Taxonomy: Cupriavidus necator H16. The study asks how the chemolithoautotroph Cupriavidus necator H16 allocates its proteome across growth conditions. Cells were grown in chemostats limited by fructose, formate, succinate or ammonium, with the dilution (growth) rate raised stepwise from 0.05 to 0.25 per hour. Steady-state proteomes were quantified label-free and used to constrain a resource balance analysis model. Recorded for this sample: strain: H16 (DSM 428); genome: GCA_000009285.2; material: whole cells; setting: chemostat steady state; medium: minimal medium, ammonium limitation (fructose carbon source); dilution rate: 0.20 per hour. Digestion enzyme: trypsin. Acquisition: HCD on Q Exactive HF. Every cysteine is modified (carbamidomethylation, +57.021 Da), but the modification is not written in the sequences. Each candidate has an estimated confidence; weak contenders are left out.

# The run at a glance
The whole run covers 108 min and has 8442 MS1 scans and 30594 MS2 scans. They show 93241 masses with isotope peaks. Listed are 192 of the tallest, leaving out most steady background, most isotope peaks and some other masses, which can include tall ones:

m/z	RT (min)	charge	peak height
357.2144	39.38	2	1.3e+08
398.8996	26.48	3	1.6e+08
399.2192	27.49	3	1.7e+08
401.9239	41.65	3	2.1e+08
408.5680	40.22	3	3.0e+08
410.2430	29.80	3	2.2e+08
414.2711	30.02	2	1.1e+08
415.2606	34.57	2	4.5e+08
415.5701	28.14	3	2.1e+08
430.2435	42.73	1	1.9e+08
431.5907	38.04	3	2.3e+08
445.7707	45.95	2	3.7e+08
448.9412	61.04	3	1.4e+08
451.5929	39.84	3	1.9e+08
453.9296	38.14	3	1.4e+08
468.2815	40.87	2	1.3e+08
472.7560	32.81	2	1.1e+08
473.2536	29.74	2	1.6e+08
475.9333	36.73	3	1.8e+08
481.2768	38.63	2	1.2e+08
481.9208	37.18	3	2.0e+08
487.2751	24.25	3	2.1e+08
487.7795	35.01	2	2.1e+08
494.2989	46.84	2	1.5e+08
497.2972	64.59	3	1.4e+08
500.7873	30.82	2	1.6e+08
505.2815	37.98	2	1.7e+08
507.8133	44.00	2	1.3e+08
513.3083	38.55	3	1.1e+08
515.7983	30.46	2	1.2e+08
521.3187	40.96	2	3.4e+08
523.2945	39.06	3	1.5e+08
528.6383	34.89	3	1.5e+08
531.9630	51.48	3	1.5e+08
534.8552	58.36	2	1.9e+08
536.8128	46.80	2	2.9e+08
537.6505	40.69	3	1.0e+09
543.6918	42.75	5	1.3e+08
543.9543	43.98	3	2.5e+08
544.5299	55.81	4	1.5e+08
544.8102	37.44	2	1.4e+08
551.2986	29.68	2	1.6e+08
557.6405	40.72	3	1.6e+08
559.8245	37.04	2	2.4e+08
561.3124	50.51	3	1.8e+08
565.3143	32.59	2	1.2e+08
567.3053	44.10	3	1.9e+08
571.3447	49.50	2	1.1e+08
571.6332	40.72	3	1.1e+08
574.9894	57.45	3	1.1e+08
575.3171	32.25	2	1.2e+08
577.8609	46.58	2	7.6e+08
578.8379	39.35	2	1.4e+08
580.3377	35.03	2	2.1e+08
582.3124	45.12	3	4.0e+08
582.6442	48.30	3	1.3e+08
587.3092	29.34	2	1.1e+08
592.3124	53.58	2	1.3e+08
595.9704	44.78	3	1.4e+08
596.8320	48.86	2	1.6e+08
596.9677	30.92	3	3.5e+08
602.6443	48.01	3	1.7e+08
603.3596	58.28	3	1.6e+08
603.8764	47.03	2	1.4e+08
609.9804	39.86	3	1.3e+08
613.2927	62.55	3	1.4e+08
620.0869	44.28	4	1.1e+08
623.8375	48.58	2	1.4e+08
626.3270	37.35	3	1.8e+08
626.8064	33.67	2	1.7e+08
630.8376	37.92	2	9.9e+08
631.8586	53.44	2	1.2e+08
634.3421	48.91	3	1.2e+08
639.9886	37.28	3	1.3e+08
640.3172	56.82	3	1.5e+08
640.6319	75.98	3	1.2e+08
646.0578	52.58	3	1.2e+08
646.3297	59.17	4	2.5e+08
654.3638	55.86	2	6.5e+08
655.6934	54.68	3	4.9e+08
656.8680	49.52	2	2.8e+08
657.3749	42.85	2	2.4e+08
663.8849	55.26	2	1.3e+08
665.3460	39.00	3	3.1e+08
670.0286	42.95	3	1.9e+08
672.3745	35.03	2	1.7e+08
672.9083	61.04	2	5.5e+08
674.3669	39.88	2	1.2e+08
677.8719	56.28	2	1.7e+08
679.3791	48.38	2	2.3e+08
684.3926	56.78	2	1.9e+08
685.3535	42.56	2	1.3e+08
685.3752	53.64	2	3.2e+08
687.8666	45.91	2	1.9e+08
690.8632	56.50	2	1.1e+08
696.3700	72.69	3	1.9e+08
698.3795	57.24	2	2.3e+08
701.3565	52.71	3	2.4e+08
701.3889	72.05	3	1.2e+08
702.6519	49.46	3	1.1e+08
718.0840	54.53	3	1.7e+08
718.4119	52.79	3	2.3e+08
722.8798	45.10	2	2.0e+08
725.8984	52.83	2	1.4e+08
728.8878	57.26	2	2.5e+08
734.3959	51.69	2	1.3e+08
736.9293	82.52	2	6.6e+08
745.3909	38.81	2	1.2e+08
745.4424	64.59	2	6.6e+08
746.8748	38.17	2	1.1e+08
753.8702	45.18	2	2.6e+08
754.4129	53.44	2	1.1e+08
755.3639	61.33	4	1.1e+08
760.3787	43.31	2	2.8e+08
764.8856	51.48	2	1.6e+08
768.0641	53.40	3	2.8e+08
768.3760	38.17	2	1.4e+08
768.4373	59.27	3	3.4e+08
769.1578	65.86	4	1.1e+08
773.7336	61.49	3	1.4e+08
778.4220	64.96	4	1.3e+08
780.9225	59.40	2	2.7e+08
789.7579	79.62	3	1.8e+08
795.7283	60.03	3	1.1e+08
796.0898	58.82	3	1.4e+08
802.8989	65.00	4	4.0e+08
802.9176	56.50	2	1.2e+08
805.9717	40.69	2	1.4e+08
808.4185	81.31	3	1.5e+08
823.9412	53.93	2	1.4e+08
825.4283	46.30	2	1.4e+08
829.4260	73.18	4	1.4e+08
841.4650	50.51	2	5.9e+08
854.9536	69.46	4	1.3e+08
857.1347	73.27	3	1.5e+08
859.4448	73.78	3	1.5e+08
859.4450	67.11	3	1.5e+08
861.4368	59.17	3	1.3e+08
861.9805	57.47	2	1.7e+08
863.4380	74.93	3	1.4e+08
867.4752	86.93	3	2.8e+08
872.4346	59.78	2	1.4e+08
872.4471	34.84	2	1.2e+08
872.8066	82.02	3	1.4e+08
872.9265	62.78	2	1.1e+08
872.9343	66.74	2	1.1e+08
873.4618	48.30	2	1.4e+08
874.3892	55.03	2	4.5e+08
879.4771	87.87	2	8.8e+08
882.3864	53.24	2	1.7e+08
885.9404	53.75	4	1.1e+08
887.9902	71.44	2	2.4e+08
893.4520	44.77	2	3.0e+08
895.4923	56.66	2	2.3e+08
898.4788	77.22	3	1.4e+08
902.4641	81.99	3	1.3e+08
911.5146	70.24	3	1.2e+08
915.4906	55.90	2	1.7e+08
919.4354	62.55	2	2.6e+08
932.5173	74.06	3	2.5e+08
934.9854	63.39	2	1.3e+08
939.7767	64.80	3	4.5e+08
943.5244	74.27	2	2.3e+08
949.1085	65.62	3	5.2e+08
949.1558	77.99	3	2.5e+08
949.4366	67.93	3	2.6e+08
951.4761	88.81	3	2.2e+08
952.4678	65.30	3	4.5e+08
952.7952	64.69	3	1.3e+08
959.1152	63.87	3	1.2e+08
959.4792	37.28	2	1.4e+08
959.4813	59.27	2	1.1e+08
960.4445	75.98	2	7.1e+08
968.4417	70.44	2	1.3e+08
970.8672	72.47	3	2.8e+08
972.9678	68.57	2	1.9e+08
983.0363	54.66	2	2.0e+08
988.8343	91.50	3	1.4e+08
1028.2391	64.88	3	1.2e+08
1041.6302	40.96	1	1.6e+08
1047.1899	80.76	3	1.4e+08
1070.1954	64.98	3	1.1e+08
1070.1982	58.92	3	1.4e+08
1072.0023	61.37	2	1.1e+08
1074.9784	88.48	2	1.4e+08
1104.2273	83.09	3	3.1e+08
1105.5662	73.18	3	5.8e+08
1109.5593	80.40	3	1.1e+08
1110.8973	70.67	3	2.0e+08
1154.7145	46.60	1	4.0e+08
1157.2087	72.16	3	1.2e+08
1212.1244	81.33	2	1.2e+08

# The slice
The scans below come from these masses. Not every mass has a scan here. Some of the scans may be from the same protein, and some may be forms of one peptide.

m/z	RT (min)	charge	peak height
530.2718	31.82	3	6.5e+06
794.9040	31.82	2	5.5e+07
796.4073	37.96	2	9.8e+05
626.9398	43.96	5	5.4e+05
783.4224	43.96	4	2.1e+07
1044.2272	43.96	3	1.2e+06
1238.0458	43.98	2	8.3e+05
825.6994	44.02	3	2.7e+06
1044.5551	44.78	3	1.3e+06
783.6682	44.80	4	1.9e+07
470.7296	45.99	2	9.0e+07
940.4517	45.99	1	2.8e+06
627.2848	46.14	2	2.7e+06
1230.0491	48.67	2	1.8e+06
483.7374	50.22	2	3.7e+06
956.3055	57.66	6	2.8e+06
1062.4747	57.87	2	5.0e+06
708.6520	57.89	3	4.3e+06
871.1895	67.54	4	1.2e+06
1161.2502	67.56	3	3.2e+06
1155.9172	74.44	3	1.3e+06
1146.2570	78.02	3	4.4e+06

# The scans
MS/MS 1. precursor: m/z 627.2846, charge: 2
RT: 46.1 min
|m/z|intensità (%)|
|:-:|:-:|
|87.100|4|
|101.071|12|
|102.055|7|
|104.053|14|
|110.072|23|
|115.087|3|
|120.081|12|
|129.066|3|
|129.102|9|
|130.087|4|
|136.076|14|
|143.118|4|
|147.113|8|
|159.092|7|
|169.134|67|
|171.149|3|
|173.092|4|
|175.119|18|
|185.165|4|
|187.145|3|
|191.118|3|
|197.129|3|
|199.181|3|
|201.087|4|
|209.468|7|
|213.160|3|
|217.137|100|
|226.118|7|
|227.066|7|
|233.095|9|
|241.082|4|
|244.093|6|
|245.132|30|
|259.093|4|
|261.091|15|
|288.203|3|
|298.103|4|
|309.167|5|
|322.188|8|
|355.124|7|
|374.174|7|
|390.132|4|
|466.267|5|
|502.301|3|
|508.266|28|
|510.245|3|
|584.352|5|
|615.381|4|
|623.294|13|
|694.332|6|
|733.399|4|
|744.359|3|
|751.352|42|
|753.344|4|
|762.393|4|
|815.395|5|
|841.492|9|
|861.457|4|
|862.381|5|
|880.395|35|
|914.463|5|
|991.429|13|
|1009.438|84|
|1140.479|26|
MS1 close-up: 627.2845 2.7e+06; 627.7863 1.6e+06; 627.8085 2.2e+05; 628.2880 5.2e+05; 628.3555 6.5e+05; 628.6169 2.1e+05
Ions assigned: [(175.119, "y1"), (322.188, "y2"), (508.266, "y3"), (623.294, "y4"), (694.332, "y5"), (751.352, "y6"), (880.395, "y7"), (1009.438, "y8"), (1140.479, "y9"), (245.132, "b2"), (374.174, "b3"), (862.381, "y7-H2O"), (991.429, "y8-H2O"), (217.137, "a2"), (101.071, "internal GA-CO"), (129.066, "internal GA"), (233.095, "internal ME-CO"), (241.082, "internal EE-H2O"), (244.093, "internal GAD"), (259.093, "internal EE"), (261.091, "internal ME"), (390.132, "internal MEE"), (102.055, "E immonium"), (104.053, "M immonium"), (120.081, "F immonium"), (159.092, "W immonium")]
Top candidate: IMEEGADWFR (confidence 99%)

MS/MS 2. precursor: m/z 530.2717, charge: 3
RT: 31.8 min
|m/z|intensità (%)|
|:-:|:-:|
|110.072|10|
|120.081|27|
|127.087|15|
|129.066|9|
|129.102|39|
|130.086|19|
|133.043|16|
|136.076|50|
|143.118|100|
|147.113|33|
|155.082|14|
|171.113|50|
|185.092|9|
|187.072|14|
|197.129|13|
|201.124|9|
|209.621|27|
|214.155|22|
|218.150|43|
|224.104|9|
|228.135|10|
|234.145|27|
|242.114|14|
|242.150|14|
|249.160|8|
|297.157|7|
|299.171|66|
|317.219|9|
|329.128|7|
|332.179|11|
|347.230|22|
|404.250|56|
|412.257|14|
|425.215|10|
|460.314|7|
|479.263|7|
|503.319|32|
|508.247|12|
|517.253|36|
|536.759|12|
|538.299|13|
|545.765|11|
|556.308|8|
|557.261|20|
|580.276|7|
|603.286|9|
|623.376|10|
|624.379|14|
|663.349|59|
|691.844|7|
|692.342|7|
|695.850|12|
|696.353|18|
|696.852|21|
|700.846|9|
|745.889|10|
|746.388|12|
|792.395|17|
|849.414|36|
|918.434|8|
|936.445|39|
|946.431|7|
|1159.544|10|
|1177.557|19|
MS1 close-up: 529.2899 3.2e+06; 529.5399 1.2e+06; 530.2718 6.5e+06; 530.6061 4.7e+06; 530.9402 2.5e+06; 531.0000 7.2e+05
Ions assigned: [(147.113, "y1"), (218.150, "y2"), (317.219, "y3"), (404.250, "y4"), (503.319, "y5"), (663.349, "y6"), (332.179, "y6 2+"), (792.395, "y7"), (849.414, "y8"), (425.215, "y8 2+"), (936.445, "y9"), (517.253, "y10 2+"), (545.765, "y11 2+"), (1177.557, "y12"), (171.113, "b2"), (299.171, "b3"), (412.257, "b4"), (556.308, "b6"), (129.102, "y1-H2O"), (130.086, "y1-NH3"), (201.124, "y2-NH3"), (918.434, "y9-H2O"), (508.247, "y10-H2O 2+"), (536.759, "y11-H2O 2+"), (1159.544, "y12-H2O"), (580.276, "y12-H2O 2+"), (700.846, "y14-H2O 2+"), (538.299, "b6-H2O"), (143.118, "a2"), (127.087, "internal GP-CO"), (155.082, "internal GP"), (185.092, "internal PS"), (187.072, "internal GE"), (214.155, "internal QI-CO"), (224.104, "internal SGP-H2O"), (228.135, "internal VQ"), (242.114, "internal SGP"), (242.150, "internal QI"), (133.043, "C(cam) immonium")]
Top candidate: AVQISGPSGECVSVAK (confidence 99%)

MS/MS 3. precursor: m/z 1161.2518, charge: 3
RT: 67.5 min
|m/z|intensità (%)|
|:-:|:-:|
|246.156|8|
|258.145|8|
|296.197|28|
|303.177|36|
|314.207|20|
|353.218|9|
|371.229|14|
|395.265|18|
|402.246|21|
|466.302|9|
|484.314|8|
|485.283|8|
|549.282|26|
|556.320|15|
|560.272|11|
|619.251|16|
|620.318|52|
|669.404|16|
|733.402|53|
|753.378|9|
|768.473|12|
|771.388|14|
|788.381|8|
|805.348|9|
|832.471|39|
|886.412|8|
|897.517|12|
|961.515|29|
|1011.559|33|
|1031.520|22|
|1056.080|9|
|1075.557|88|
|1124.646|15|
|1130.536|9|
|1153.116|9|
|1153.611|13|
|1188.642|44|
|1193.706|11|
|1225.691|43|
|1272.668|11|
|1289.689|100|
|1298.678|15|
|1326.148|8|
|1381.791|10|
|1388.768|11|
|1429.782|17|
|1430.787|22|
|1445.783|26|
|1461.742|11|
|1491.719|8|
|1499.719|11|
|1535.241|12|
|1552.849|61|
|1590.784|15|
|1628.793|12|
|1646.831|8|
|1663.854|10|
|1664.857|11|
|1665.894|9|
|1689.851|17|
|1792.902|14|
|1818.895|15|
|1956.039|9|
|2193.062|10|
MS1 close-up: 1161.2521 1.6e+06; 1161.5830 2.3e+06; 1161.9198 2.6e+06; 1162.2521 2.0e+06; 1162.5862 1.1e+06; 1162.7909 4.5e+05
Ions assigned: [(246.156, "y2"), (303.177, "y3"), (402.246, "y4"), (549.282, "y5"), (620.318, "y6"), (733.402, "y7"), (832.471, "y8"), (961.515, "y9"), (1075.557, "y10"), (1188.642, "y11"), (1289.689, "y12"), (1388.768, "y13"), (1445.783, "y14"), (1663.854, "y15"), (1792.902, "y16"), (1499.719, "y27 2+"), (1535.241, "y28 2+"), (314.207, "b3"), (484.314, "b5"), (1031.520, "b10"), (1298.678, "b13"), (1461.742, "b14"), (1590.784, "b15"), (1689.851, "b16"), (1818.895, "b17"), (2193.062, "b20"), (485.283, "y5-CH4SO"), (556.320, "y6-CH4SO"), (669.404, "y7-CH4SO"), (768.473, "y8-CH4SO"), (897.517, "y9-CH4SO"), (1011.559, "y10-CH4SO"), (1124.646, "y11-CH4SO"), (1225.691, "y12-CH4SO"), (1272.668, "y12-NH3"), (1646.831, "y15-NH3"), (296.197, "b3-H2O"), (395.265, "b4-H2O"), (466.302, "b5-H2O"), (258.145, "internal SVA"), (371.229, "internal LSVA"), (560.272, "internal PGIYE"), (1664.857, "y15 M+1")]
Top candidate: LLSVAGDCSKPGIYEVEW[Dioxidation]GVTLNEVLAM[Oxidation]VGAR (confidence 90%)

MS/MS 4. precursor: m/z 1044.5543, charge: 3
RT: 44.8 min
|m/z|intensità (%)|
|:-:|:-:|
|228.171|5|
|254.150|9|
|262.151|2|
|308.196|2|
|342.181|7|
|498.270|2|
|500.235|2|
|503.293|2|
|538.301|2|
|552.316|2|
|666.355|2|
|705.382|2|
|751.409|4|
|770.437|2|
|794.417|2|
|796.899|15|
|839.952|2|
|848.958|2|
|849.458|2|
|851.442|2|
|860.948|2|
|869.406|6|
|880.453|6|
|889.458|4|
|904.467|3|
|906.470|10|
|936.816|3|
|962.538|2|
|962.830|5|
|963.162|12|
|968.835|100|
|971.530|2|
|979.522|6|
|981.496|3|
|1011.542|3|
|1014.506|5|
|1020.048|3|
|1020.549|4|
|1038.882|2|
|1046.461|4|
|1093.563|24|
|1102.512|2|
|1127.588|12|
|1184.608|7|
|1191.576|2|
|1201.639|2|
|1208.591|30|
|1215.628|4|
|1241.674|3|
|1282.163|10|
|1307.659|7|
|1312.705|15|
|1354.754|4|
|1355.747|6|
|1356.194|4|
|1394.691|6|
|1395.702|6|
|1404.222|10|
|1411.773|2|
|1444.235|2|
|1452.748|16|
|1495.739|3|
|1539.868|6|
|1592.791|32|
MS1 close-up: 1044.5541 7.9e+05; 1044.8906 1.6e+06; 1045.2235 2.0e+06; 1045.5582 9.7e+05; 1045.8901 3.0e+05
Ions assigned: [(262.151, "y2"), (503.293, "y5"), (751.409, "y7"), (880.453, "y8"), (979.522, "y9"), (1093.563, "y10"), (1208.591, "y11"), (1307.659, "y12"), (1394.691, "y13"), (1495.739, "y14"), (1592.791, "y15"), (796.899, "y15 2+"), (860.948, "y16 2+"), (889.458, "y17 2+"), (1282.163, "y24 2+"), (1404.222, "y26 2+"), (1452.748, "y27 2+"), (968.835, "y27 3+"), (228.171, "b2"), (1241.674, "b11"), (1354.754, "b12"), (1411.773, "b13"), (1539.868, "b14"), (770.437, "b14 2+"), (962.538, "b18 2+"), (1020.048, "b19 2+"), (1395.702, "y26-NH3 2+"), (1444.235, "y27-NH3 2+"), (308.196, "b3-NH3"), (552.316, "b5-NH3"), (1011.542, "b19-NH3 2+"), (1038.882, "parent-NH3 3+"), (342.181, "internal PPF"), (500.235, "internal PTSVN[Deamidated]"), (538.301, "internal PPFPV"), (1020.549, "b19 2+ M+1"), (1355.747, "b12 M+1")]
Top candidate: VKPPFPVQQGYLGKPTSVN[Deamidated]NVETFAAVSR (confidence 99%)

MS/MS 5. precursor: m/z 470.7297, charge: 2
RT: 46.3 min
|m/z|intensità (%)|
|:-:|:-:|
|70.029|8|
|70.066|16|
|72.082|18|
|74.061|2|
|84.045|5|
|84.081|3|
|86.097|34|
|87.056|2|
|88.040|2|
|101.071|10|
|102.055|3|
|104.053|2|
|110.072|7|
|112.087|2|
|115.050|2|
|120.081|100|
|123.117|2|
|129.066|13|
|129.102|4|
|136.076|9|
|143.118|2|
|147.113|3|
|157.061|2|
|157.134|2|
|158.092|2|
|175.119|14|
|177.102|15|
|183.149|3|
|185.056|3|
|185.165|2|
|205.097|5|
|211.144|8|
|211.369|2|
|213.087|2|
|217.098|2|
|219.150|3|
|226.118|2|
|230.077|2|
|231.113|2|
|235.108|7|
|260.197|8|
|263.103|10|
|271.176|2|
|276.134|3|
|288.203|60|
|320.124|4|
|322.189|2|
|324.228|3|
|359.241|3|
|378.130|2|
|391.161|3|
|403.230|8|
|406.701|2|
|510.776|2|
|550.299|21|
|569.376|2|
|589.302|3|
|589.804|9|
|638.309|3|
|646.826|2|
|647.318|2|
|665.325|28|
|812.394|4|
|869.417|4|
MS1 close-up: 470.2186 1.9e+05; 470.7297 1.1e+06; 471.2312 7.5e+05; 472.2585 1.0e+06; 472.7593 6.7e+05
Ions assigned: [(175.119, "y1"), (288.203, "y2"), (403.230, "y3"), (550.299, "y4"), (665.325, "y5"), (812.394, "y6"), (406.701, "y6 2+"), (869.417, "y7"), (129.066, "b2"), (276.134, "b3"), (391.161, "b4"), (158.092, "y1-NH3"), (271.176, "y2-NH3"), (647.318, "y5-H2O"), (101.071, "a2"), (177.102, "internal GF-CO"), (205.097, "internal GF"), (235.108, "internal FD-CO"), (263.103, "internal FD"), (320.124, "internal GFD"), (378.130, "internal DFD"), (86.097, "L/I immonium"), (88.040, "D immonium"), (112.087, "R-NH3 immonium"), (120.081, "F immonium")]
Top candidate: AGFDFDIR (confidence 99%)

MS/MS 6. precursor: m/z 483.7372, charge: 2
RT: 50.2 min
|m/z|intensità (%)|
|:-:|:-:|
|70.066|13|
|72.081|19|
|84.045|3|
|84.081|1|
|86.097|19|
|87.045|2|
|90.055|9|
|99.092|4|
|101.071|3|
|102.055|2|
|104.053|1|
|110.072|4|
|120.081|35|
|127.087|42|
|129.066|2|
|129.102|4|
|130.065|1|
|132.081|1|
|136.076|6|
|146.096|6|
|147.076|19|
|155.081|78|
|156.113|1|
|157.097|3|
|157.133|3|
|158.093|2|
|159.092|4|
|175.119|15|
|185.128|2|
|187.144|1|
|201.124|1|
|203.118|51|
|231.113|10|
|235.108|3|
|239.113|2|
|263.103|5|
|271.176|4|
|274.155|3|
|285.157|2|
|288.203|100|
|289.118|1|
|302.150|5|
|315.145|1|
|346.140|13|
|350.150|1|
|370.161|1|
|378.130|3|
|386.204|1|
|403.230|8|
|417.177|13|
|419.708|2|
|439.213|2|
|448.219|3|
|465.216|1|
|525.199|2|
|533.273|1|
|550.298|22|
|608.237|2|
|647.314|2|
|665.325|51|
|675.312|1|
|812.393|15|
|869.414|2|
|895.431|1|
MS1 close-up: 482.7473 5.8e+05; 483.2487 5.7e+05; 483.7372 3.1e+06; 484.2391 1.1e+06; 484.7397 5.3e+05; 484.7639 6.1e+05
Against scan 5, the neutral mass is about 26.01 Da heavier. The peaks in common include that scan's y1, y2, y3, y4, y5, y6 and y7. Shifted by that mass: scan 5's b2 to 155.081, b3 to 302.150, b4 to 417.177.
Ions assigned: [(175.119, "y1"), (288.203, "y2"), (403.230, "y3"), (550.298, "y4"), (665.325, "y5"), (812.393, "y6"), (869.414, "y7"), (155.081, "b2"), (302.150, "b3"), (417.177, "b4"), (158.093, "y1-NH3"), (271.176, "y2-NH3"), (386.204, "y3-NH3"), (533.273, "y4-NH3"), (647.314, "y5-H2O"), (70.066, "a1"), (127.087, "a2"), (274.155, "a3"), (235.108, "internal FD-CO"), (263.103, "internal FD"), (378.130, "internal DFD"), (525.199, "internal FDFD"), (86.097, "L/I immonium"), (120.081, "F immonium")]
Top candidate: [Delta:H(2)C(2)]-AGFDFDIR (confidence 85%)

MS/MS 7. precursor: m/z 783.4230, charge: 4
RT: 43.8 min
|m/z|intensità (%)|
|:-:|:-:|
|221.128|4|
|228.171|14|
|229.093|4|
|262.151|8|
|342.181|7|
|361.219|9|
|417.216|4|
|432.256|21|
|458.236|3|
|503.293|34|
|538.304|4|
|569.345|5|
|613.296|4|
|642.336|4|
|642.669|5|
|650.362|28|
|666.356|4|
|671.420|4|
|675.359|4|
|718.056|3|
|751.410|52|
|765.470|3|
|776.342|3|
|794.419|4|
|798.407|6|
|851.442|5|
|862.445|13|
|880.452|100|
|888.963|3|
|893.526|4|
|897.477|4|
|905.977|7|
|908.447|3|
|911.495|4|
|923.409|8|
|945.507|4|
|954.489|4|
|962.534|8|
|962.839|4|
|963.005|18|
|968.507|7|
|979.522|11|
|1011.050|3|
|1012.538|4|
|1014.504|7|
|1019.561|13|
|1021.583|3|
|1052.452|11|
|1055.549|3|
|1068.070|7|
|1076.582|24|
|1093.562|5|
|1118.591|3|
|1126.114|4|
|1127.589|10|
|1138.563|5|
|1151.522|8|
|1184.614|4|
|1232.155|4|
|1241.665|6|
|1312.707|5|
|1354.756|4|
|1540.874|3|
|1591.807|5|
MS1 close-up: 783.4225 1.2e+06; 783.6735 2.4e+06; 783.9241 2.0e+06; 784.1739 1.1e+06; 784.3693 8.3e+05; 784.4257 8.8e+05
Relative to scan 4, the neutral mass is about 0.98 Da lighter. Shared peaks include that scan's b12, b18 2+, y2, y5, y7, y8, y9 and y10. Shifted by that mass, divided by the ion's charge: scan 4's b19 2+ to 1019.561, y15 to 1591.807, y17 2+ to 888.963, y27 3+ to 968.507.
Ions assigned: [(262.151, "y2"), (361.219, "y3"), (432.256, "y4"), (503.293, "y5"), (650.362, "y6"), (751.410, "y7"), (880.452, "y8"), (979.522, "y9"), (1093.562, "y10"), (1591.807, "y15"), (888.963, "y17 2+"), (945.507, "y18 2+"), (1055.549, "y20 2+"), (968.507, "y27 3+"), (228.171, "b2"), (569.345, "b5"), (765.470, "b7"), (893.526, "b8"), (1021.583, "b9"), (1241.665, "b11"), (1354.756, "b12"), (962.534, "b18 2+"), (1019.561, "b19 2+"), (1076.582, "b20 2+"), (718.056, "b20 3+"), (1126.114, "b21 2+"), (862.445, "y8-H2O"), (851.442, "y16-H2O 2+"), (1011.050, "b19-NH3 2+"), (1068.070, "b20-NH3 2+"), (1232.155, "b23-H2O 2+"), (229.093, "internal NN"), (342.181, "internal PPF"), (538.304, "internal PPFPV"), (613.296, "internal PTSVNN"), (666.356, "internal PPFPVQ")]
Top candidate: VKPPFPVQQGYLGKPTSVNNVETFAAVSR (confidence 99%)

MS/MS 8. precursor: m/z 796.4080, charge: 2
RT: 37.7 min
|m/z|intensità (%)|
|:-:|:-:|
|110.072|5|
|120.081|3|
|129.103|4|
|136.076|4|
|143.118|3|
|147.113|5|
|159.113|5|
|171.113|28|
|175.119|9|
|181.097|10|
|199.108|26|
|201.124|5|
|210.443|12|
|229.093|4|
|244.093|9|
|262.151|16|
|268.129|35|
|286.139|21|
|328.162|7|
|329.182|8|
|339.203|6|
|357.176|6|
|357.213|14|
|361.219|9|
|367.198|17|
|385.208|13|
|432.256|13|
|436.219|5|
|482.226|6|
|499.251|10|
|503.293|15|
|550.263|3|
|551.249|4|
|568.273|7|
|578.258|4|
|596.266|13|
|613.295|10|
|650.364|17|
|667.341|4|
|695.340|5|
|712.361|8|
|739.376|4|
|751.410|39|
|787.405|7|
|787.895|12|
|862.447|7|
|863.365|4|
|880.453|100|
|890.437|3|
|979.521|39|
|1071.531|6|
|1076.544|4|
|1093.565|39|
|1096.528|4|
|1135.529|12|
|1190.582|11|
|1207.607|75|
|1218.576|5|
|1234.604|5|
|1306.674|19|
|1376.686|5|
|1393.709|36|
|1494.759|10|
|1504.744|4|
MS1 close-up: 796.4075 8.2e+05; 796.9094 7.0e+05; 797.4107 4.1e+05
Relative to scan 7, the neutral mass is about 1538.86 Da lighter. Shared peaks include that scan's y3, y4, y5, y6, y7, y8, y9 and y10.
Ions assigned: [(175.119, "y1"), (262.151, "y2"), (361.219, "y3"), (432.256, "y4"), (503.293, "y5"), (650.364, "y6"), (751.410, "y7"), (880.453, "y8"), (979.521, "y9"), (1093.565, "y10"), (1207.607, "y11"), (1306.674, "y12"), (1393.709, "y13"), (1494.759, "y14"), (199.108, "b2"), (286.139, "b3"), (385.208, "b4"), (499.251, "b5"), (613.295, "b6"), (712.361, "b7"), (862.447, "y8-H2O"), (1076.544, "y10-NH3"), (1190.582, "y11-NH3"), (1376.686, "y13-NH3"), (181.097, "b2-H2O"), (268.129, "b3-H2O"), (367.198, "b4-H2O"), (482.226, "b5-NH3"), (596.266, "b6-NH3"), (695.340, "b7-NH3"), (171.113, "a2"), (357.213, "a4"), (787.405, "parent-H2O 2+"), (787.895, "parent-NH3 2+"), (229.093, "internal NN"), (328.162, "internal VNN"), (329.182, "internal AAVS"), (120.081, "F immonium")]
Top candidate: PTSVNNVETFAAVSR (confidence 99%)

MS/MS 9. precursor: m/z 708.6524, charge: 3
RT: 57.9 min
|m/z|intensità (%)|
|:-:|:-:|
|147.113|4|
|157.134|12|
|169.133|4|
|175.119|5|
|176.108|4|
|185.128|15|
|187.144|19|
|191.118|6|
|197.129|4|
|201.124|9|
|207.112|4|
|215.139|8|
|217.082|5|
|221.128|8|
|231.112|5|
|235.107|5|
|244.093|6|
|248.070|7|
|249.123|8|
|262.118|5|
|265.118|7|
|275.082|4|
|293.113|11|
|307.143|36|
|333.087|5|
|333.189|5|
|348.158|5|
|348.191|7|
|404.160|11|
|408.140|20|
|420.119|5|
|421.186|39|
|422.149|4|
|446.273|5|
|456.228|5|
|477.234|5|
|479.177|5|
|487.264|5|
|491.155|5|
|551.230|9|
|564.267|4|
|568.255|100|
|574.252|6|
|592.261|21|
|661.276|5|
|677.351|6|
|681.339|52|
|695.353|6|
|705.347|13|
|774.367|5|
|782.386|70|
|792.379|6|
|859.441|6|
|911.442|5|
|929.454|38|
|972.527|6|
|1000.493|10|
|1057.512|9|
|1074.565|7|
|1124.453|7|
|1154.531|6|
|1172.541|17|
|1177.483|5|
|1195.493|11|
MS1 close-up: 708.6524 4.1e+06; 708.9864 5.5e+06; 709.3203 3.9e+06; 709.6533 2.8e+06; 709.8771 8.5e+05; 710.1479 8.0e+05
Ions assigned: [(147.113, "y1"), (307.143, "y2"), (421.186, "y3"), (568.255, "y4"), (681.339, "y5"), (782.386, "y6"), (929.454, "y7"), (1000.493, "y8"), (1057.512, "y9"), (1172.541, "y10"), (185.128, "b2"), (348.191, "b3"), (477.234, "b4"), (592.261, "b5"), (705.347, "b6"), (792.379, "b7"), (1124.453, "b10"), (1195.493, "b11"), (404.160, "y3-NH3"), (551.230, "y4-NH3"), (911.442, "y7-H2O"), (456.228, "y7-H2O 2+"), (1154.531, "y10-H2O"), (574.252, "b5-H2O"), (774.367, "b7-H2O"), (1177.483, "b11-H2O"), (157.134, "a2"), (564.267, "a5"), (677.351, "a6"), (187.144, "internal TI-CO"), (197.129, "internal TI-H2O"), (201.124, "internal LS"), (207.112, "internal AY-CO"), (215.139, "internal TI"), (221.128, "internal FT-CO"), (231.112, "internal FT-H2O"), (235.107, "internal AY"), (244.093, "internal N[Deamidated]GA"), (248.070, "internal SC"), (249.123, "internal FT"), (262.118, "internal FN"), (265.118, "internal YE-CO"), (275.082, "internal NC"), (293.113, "internal YE"), (333.087, "internal CN[Deamidated]G"), (408.140, "internal YED"), (420.119, "internal SCN[Deamidated]G"), (422.149, "internal FNC"), (479.177, "internal AYED")]
Top candidate: LAYEDLSCN[Deamidated]GAFTIFNCK (confidence 99%)

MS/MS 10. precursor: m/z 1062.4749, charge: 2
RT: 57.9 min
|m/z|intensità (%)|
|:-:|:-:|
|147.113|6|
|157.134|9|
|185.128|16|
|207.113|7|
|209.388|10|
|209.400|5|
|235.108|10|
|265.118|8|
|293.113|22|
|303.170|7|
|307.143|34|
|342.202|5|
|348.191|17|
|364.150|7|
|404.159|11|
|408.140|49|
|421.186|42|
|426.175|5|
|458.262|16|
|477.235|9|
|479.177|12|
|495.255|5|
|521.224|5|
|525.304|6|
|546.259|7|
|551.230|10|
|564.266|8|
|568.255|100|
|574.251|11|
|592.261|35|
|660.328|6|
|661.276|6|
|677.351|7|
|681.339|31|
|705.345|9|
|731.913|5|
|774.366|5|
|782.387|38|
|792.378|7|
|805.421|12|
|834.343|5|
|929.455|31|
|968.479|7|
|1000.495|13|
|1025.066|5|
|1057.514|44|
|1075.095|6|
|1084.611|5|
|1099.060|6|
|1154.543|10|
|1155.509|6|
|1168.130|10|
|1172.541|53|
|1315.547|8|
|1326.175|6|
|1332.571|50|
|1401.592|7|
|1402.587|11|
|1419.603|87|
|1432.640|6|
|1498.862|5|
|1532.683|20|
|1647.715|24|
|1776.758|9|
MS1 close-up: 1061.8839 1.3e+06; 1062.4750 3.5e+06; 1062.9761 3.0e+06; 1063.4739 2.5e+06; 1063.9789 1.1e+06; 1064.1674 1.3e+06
The same neutral mass as scan 9, in a different charge state and at about the same time. Recurring here: scan 9's y3, y4, y5, y6, y7, y8, y9 and y10.
Ions assigned: [(147.113, "y1"), (307.143, "y2"), (421.186, "y3"), (568.255, "y4"), (681.339, "y5"), (782.387, "y6"), (929.455, "y7"), (1000.495, "y8"), (1057.514, "y9"), (1172.541, "y10"), (1332.571, "y11"), (1419.603, "y12"), (1532.683, "y13"), (1647.715, "y14"), (1776.758, "y15"), (185.128, "b2"), (348.191, "b3"), (477.235, "b4"), (592.261, "b5"), (705.345, "b6"), (792.378, "b7"), (404.159, "y3-NH3"), (551.230, "y4-NH3"), (1155.509, "y10-NH3"), (1315.547, "y11-NH3"), (1401.592, "y12-H2O"), (1402.587, "y12-NH3"), (574.251, "b5-H2O"), (774.366, "b7-H2O"), (157.134, "a2"), (564.266, "a5"), (677.351, "a6"), (207.113, "internal AY-CO"), (235.108, "internal AY"), (265.118, "internal YE-CO"), (293.113, "internal YE"), (364.150, "internal AYE"), (408.140, "internal YED"), (479.177, "internal AYED"), (521.224, "internal YEDL")]
Top candidate: LAYEDLSCN[Deamidated]GAFTIFNCK (confidence 99%)

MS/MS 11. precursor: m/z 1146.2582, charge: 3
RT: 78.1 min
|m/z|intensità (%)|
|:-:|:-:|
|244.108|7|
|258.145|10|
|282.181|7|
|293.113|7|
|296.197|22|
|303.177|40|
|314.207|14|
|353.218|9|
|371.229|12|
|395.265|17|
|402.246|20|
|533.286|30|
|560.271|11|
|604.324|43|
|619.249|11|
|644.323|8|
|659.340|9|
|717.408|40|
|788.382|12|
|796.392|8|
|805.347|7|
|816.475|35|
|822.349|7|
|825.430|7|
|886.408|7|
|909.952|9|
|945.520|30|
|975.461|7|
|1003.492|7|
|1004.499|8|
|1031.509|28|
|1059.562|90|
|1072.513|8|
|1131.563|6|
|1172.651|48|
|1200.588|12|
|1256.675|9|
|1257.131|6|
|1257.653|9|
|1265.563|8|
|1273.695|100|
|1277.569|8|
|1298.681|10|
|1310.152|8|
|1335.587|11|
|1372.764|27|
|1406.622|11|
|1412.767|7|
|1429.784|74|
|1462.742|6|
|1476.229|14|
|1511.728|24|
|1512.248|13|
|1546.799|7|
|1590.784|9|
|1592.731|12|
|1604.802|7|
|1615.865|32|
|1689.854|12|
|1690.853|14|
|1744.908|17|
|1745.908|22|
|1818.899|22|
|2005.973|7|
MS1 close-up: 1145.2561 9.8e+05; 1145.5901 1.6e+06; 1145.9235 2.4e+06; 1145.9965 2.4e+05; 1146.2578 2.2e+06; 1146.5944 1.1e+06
Ions assigned: [(303.177, "y3"), (402.246, "y4"), (533.286, "y5"), (604.324, "y6"), (717.408, "y7"), (816.475, "y8"), (945.520, "y9"), (1059.562, "y10"), (1172.651, "y11"), (1273.695, "y12"), (1372.764, "y13"), (1429.784, "y14"), (1615.865, "y15"), (1744.908, "y16"), (314.207, "b3"), (1298.681, "b13"), (1590.784, "b15"), (1689.854, "b16"), (1818.899, "b17"), (909.952, "b17 2+"), (1131.563, "b21 2+"), (1256.675, "y12-NH3"), (1412.767, "y14-NH3"), (1257.653, "y23-NH3 2+"), (296.197, "b3-H2O"), (395.265, "b4-H2O"), (244.108, "internal WG"), (258.145, "internal SVA"), (293.113, "internal YE"), (371.229, "internal LSVA"), (560.271, "internal PGIYE"), (659.340, "internal PGIYEV"), (1690.853, "b16 M+1"), (1745.908, "y16 M+1")]
Top candidate: LLSVAGDCSKPGIYEVEWGVTLNEVLAMVGAR selected as M+3 (confidence 99%)

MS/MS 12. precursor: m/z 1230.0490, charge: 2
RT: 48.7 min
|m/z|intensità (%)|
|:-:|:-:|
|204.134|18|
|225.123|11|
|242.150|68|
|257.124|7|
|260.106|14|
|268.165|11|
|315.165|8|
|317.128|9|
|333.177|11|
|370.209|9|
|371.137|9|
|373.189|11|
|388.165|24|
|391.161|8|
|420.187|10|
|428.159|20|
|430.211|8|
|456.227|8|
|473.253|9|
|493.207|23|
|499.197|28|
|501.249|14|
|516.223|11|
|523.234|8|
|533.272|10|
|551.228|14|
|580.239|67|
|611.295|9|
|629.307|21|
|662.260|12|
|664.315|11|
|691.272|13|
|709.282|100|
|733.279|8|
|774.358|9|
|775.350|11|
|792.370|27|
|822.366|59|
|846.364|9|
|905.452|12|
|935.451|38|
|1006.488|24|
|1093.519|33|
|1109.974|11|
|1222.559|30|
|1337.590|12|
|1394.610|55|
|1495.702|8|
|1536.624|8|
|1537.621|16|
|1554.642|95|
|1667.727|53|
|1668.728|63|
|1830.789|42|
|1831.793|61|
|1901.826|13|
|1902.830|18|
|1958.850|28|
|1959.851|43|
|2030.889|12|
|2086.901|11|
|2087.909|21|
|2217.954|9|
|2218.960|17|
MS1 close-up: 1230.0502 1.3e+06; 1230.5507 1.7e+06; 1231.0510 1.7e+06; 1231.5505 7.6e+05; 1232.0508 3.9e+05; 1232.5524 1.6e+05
Ions assigned: [(204.134, "y2"), (333.177, "y3"), (493.207, "y4"), (580.239, "y5"), (709.282, "y6"), (822.366, "y7"), (935.451, "y8"), (1006.488, "y9"), (1093.519, "y10"), (1222.559, "y11"), (1337.590, "y12"), (1394.610, "y13"), (1554.642, "y14"), (1667.727, "y15"), (1830.789, "y16"), (1901.826, "y17"), (1958.850, "y18"), (2086.901, "y20"), (2217.954, "y21"), (242.150, "b2"), (373.189, "b3"), (430.211, "b4"), (501.249, "b5"), (629.307, "b7"), (792.370, "b8"), (905.452, "b9"), (315.165, "y3-H2O"), (691.272, "y6-H2O"), (1536.624, "y14-H2O"), (1537.621, "y14-NH3"), (225.123, "b2-NH3"), (611.295, "b7-H2O"), (774.358, "b8-H2O"), (775.350, "b8-NH3"), (473.253, "a5"), (257.124, "internal GAGA"), (260.106, "internal QM"), (317.128, "internal QMG"), (388.165, "internal QMGA"), (1668.728, "y15 M+1"), (1831.793, "y16 M+1"), (1902.830, "y17 M+1"), (1959.851, "y18 M+1"), (2087.909, "y20 M+1"), (2218.960, "y21 M+1")]
Top candidate: IQMGAGAYICGDESALIESCEGK (confidence 99%)

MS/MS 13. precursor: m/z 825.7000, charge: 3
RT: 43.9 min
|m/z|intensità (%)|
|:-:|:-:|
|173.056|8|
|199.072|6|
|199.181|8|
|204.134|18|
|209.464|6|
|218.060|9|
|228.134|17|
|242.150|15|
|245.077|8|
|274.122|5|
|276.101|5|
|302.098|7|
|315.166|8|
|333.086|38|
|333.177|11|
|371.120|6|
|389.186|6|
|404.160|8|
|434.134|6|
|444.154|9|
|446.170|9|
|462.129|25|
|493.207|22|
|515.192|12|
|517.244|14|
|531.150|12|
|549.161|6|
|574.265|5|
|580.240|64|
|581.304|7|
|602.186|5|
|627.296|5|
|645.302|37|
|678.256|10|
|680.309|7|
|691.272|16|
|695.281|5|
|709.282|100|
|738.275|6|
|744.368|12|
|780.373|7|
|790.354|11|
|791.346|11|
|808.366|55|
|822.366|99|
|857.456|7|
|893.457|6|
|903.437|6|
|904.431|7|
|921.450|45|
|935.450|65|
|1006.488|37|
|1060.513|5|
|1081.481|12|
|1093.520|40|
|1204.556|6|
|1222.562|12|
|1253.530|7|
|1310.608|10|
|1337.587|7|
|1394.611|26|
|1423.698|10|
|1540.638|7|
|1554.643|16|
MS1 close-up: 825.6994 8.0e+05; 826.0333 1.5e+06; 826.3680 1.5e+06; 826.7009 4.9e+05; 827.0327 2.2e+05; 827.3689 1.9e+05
Relative to scan 12, this peptide measures about 15.99 Da heavier. Shared peaks include that scan's y7, y8, y9, y10, y11, y12, y13 and y14. Moved by the same mass: scan 12's b3 to 389.186, b5 to 517.244, b7 to 645.302, b8 to 808.366, b9 to 921.450.
Ions assigned: [(204.134, "y2"), (333.177, "y3"), (493.207, "y4"), (580.240, "y5"), (709.282, "y6"), (822.366, "y7"), (935.450, "y8"), (1006.488, "y9"), (1093.520, "y10"), (1222.562, "y11"), (1337.587, "y12"), (1394.611, "y13"), (1554.643, "y14"), (242.150, "b2"), (389.186, "b3"), (517.244, "b5"), (574.265, "b6"), (645.302, "b7"), (808.366, "b8"), (921.450, "b9"), (1081.481, "b10"), (1253.530, "b12"), (1540.638, "b15"), (315.166, "y3-H2O"), (691.272, "y6-H2O"), (1204.556, "y11-H2O"), (581.304, "b7-CH4SO"), (627.296, "b7-H2O"), (744.368, "b8-CH4SO"), (790.354, "b8-H2O"), (791.346, "b8-NH3"), (857.456, "b9-CH4SO"), (903.437, "b9-H2O"), (904.431, "b9-NH3"), (780.373, "a8"), (893.457, "a9"), (173.056, "internal GD"), (218.060, "internal CG"), (245.077, "internal DE"), (274.122, "internal IC"), (276.101, "internal QM[Oxidation]"), (302.098, "internal GDE"), (333.086, "internal CGD"), (404.160, "internal QM[Oxidation]GA"), (434.134, "internal SCEG"), (446.170, "internal ICGD"), (462.129, "internal CGDE")]
Top candidate: IQM[Oxidation]GAGAYICGDESALIESCEGK (confidence 99%)

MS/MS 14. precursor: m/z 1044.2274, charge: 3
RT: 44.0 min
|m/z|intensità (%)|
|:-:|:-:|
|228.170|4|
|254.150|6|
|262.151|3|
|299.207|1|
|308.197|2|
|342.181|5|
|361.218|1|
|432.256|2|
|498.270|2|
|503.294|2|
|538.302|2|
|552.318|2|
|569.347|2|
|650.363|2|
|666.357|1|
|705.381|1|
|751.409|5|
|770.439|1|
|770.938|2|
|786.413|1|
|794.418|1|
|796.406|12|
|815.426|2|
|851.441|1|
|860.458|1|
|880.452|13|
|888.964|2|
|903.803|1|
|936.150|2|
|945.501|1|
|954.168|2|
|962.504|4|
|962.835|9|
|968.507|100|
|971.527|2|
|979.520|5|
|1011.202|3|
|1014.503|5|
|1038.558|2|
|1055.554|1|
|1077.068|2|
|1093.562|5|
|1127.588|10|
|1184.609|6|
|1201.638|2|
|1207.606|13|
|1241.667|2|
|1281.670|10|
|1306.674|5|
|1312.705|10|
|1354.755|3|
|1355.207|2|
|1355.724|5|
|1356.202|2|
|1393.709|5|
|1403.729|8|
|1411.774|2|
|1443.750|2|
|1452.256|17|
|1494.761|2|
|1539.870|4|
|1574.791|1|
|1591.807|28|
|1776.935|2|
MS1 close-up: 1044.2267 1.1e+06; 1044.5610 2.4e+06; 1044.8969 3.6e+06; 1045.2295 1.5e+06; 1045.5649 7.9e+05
Same neutral mass as scan 7, at another charge and at about the same time. The peaks in common include that scan's y8, y9, y10, y15, y17 2+, y18 2+, y20 2+ and y27 3+.
Ions assigned: [(262.151, "y2"), (361.218, "y3"), (432.256, "y4"), (503.294, "y5"), (650.363, "y6"), (751.409, "y7"), (880.452, "y8"), (979.520, "y9"), (1093.562, "y10"), (1207.606, "y11"), (1306.674, "y12"), (1393.709, "y13"), (1494.761, "y14"), (1591.807, "y15"), (796.406, "y15 2+"), (860.458, "y16 2+"), (1776.935, "y17"), (888.964, "y17 2+"), (945.501, "y18 2+"), (1055.554, "y20 2+"), (1281.670, "y24 2+"), (1355.207, "y25 2+"), (1403.729, "y26 2+"), (936.150, "y26 3+"), (1452.256, "y27 2+"), (968.507, "y27 3+"), (1011.202, "y28 3+"), (228.170, "b2"), (569.347, "b5"), (1241.667, "b11"), (1354.755, "b12"), (1411.774, "b13"), (1539.870, "b14"), (770.439, "b14 2+"), (1574.791, "y15-NH3"), (1443.750, "y27-NH3 2+"), (308.197, "b3-NH3"), (552.318, "b5-NH3"), (1038.558, "parent-NH3 3+"), (299.207, "internal LGK"), (342.181, "internal PPF"), (538.302, "internal PPFPV"), (666.357, "internal PPFPVQ"), (770.938, "b14 2+ M+1")]
Top candidate: VKPPFPVQQGYLGKPTSVNNVETFAAVSR (confidence 99%)

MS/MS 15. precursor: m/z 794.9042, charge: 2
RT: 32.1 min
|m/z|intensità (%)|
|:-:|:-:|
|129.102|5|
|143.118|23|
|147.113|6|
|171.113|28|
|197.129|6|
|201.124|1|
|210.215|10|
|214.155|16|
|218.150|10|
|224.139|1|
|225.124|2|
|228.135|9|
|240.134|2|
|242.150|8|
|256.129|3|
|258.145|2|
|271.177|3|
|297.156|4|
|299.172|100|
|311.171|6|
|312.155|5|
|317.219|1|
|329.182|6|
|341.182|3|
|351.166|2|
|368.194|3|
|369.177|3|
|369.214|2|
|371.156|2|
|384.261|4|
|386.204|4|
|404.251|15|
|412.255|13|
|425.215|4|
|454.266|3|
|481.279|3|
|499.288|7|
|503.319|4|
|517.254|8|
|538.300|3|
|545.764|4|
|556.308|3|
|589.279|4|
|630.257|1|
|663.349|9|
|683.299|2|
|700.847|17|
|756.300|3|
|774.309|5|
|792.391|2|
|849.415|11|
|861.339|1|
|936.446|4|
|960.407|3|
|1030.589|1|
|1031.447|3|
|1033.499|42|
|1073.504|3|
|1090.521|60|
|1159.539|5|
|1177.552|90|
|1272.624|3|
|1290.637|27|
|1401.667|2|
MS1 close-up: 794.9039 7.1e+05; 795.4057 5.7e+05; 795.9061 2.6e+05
Same neutral mass as scan 2, at another charge and at about the same time. Shared peaks include that scan's y6, y7, y8, y8 2+, y9, y10 2+, y11 2+ and y12.
Ions assigned: [(147.113, "y1"), (218.150, "y2"), (317.219, "y3"), (404.251, "y4"), (503.319, "y5"), (663.349, "y6"), (792.391, "y7"), (849.415, "y8"), (425.215, "y8 2+"), (936.446, "y9"), (1033.499, "y10"), (517.254, "y10 2+"), (1090.521, "y11"), (545.764, "y11 2+"), (1177.552, "y12"), (589.279, "y12 2+"), (1290.637, "y13"), (171.113, "b2"), (299.172, "b3"), (412.255, "b4"), (499.288, "b5"), (556.308, "b6"), (129.102, "y1-H2O"), (201.124, "y2-NH3"), (1159.539, "y12-H2O"), (1272.624, "y13-H2O"), (1401.667, "y14-NH3"), (700.847, "y14-H2O 2+"), (481.279, "b5-H2O"), (538.300, "b6-H2O"), (143.118, "a2"), (271.177, "a3"), (384.261, "a4"), (214.155, "internal QI-CO"), (228.135, "internal VQ"), (240.134, "internal ISG-H2O"), (242.150, "internal QI"), (258.145, "internal ISG"), (311.171, "internal QIS-H2O"), (329.182, "internal QIS"), (371.156, "internal PSGE"), (386.204, "internal QISG"), (630.257, "internal PSGECV")]
Top candidate: AVQISGPSGECVSVAK (confidence 99%)

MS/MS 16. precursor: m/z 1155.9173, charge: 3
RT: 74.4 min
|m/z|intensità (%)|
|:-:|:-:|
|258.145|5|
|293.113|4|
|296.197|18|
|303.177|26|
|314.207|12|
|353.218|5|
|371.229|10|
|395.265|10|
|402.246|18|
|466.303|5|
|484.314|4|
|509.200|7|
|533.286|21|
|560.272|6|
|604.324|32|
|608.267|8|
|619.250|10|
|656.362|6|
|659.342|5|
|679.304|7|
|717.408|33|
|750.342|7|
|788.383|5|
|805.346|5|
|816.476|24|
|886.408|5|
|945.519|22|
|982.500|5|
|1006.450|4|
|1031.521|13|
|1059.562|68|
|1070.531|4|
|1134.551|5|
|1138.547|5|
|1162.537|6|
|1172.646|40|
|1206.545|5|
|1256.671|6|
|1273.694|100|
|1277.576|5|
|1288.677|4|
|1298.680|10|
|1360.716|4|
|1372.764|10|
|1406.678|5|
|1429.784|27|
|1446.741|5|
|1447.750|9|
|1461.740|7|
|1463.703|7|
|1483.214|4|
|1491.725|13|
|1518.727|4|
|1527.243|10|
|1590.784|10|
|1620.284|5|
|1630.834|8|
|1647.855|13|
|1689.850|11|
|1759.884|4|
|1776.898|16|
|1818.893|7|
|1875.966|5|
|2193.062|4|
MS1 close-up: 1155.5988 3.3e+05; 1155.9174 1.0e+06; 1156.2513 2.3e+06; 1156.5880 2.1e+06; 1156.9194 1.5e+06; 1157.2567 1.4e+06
Compared with scan 3, the neutral mass is about 16.00 Da lighter. The peaks in common include that scan's b13, b14, b15, b16, b17, b20, y3 and y4. Shifted by that mass: that scan's y5 to 533.286, y6 to 604.324, y7 to 717.408, y8 to 816.476, y9 to 945.519.
Ions assigned: [(303.177, "y3"), (402.246, "y4"), (533.286, "y5"), (604.324, "y6"), (717.408, "y7"), (816.476, "y8"), (945.519, "y9"), (1059.562, "y10"), (1172.646, "y11"), (1273.694, "y12"), (1372.764, "y13"), (1429.784, "y14"), (1647.855, "y15"), (1776.898, "y16"), (1875.966, "y17"), (1491.725, "y27 2+"), (1527.243, "y28 2+"), (1620.284, "y30 2+"), (314.207, "b3"), (484.314, "b5"), (656.362, "b7"), (1031.521, "b10"), (1298.680, "b13"), (1461.740, "b14"), (1590.784, "b15"), (1689.850, "b16"), (1818.893, "b17"), (2193.062, "b20"), (1256.671, "y12-NH3"), (1630.834, "y15-NH3"), (1759.884, "y16-NH3"), (1483.214, "y27-NH3 2+"), (1518.727, "y28-NH3 2+"), (296.197, "b3-H2O"), (395.265, "b4-H2O"), (466.303, "b5-H2O"), (1138.547, "b21-H2O 2+"), (258.145, "internal SVA"), (293.113, "internal YE"), (371.229, "internal LSVA"), (560.272, "internal PGIYE"), (659.342, "internal PGIYEV")]
Top candidate: LLSVAGDCSKPGIYEVEW[Dioxidation]GVTLNEVLAMVGAR (confidence 90%)

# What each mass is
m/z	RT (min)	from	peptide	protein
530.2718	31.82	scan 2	AVQISGPSGECVSVAK	hoxF
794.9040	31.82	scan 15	AVQISGPSGECVSVAK	hoxF
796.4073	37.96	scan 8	PTSVNNVETFAAVSR	hoxF
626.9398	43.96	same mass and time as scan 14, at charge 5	VKPPFPVQQGYLGKPTSVNNVETFAAVSR	hoxF
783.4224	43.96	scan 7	VKPPFPVQQGYLGKPTSVNNVETFAAVSR	hoxF
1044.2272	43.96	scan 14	VKPPFPVQQGYLGKPTSVNNVETFAAVSR	hoxF
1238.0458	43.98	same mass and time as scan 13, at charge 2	IQM[Oxidation]GAGAYICGDESALIESCEGK	hoxF
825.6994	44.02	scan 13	IQM[Oxidation]GAGAYICGDESALIESCEGK	hoxF
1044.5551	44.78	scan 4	VKPPFPVQQGYLGKPTSVN[Deamidated]NVETFAAVSR	hoxF
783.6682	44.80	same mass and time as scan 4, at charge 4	VKPPFPVQQGYLGKPTSVN[Deamidated]NVETFAAVSR	hoxF
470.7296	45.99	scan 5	AGFDFDIR	hoxF
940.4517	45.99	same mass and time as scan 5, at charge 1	AGFDFDIR	hoxF
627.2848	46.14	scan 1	IMEEGADWFR	hoxF
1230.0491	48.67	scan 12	IQMGAGAYICGDESALIESCEGK	hoxF
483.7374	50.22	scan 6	[Delta:H(2)C(2)]-AGFDFDIR	hoxF
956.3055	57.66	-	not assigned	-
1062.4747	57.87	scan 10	LAYEDLSCN[Deamidated]GAFTIFNCK	hoxF
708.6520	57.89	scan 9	LAYEDLSCN[Deamidated]GAFTIFNCK	hoxF
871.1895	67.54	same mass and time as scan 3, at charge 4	LLSVAGDCSKPGIYEVEW[Dioxidation]GVTLNEVLAM[Oxidation]VGAR	hoxF
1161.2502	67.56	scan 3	LLSVAGDCSKPGIYEVEW[Dioxidation]GVTLNEVLAM[Oxidation]VGAR	hoxF
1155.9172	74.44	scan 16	LLSVAGDCSKPGIYEVEW[Dioxidation]GVTLNEVLAMVGAR	hoxF
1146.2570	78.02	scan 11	LLSVAGDCSKPGIYEVEWGVTLNEVLAMVGAR selected as M+3	hoxF

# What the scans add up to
- Scans 1, 2, 3, 4, 5, 6, 7, 8, 9, 10, 11, 12, 13, 14, 15 and 16: 8 peptides of NAD-reducing hydrogenase HoxS subunit alpha (hoxF, P22317). These scans cover residues 321-351, 357-395, 407-438, 442-457 and 463-480 of its 602 residues.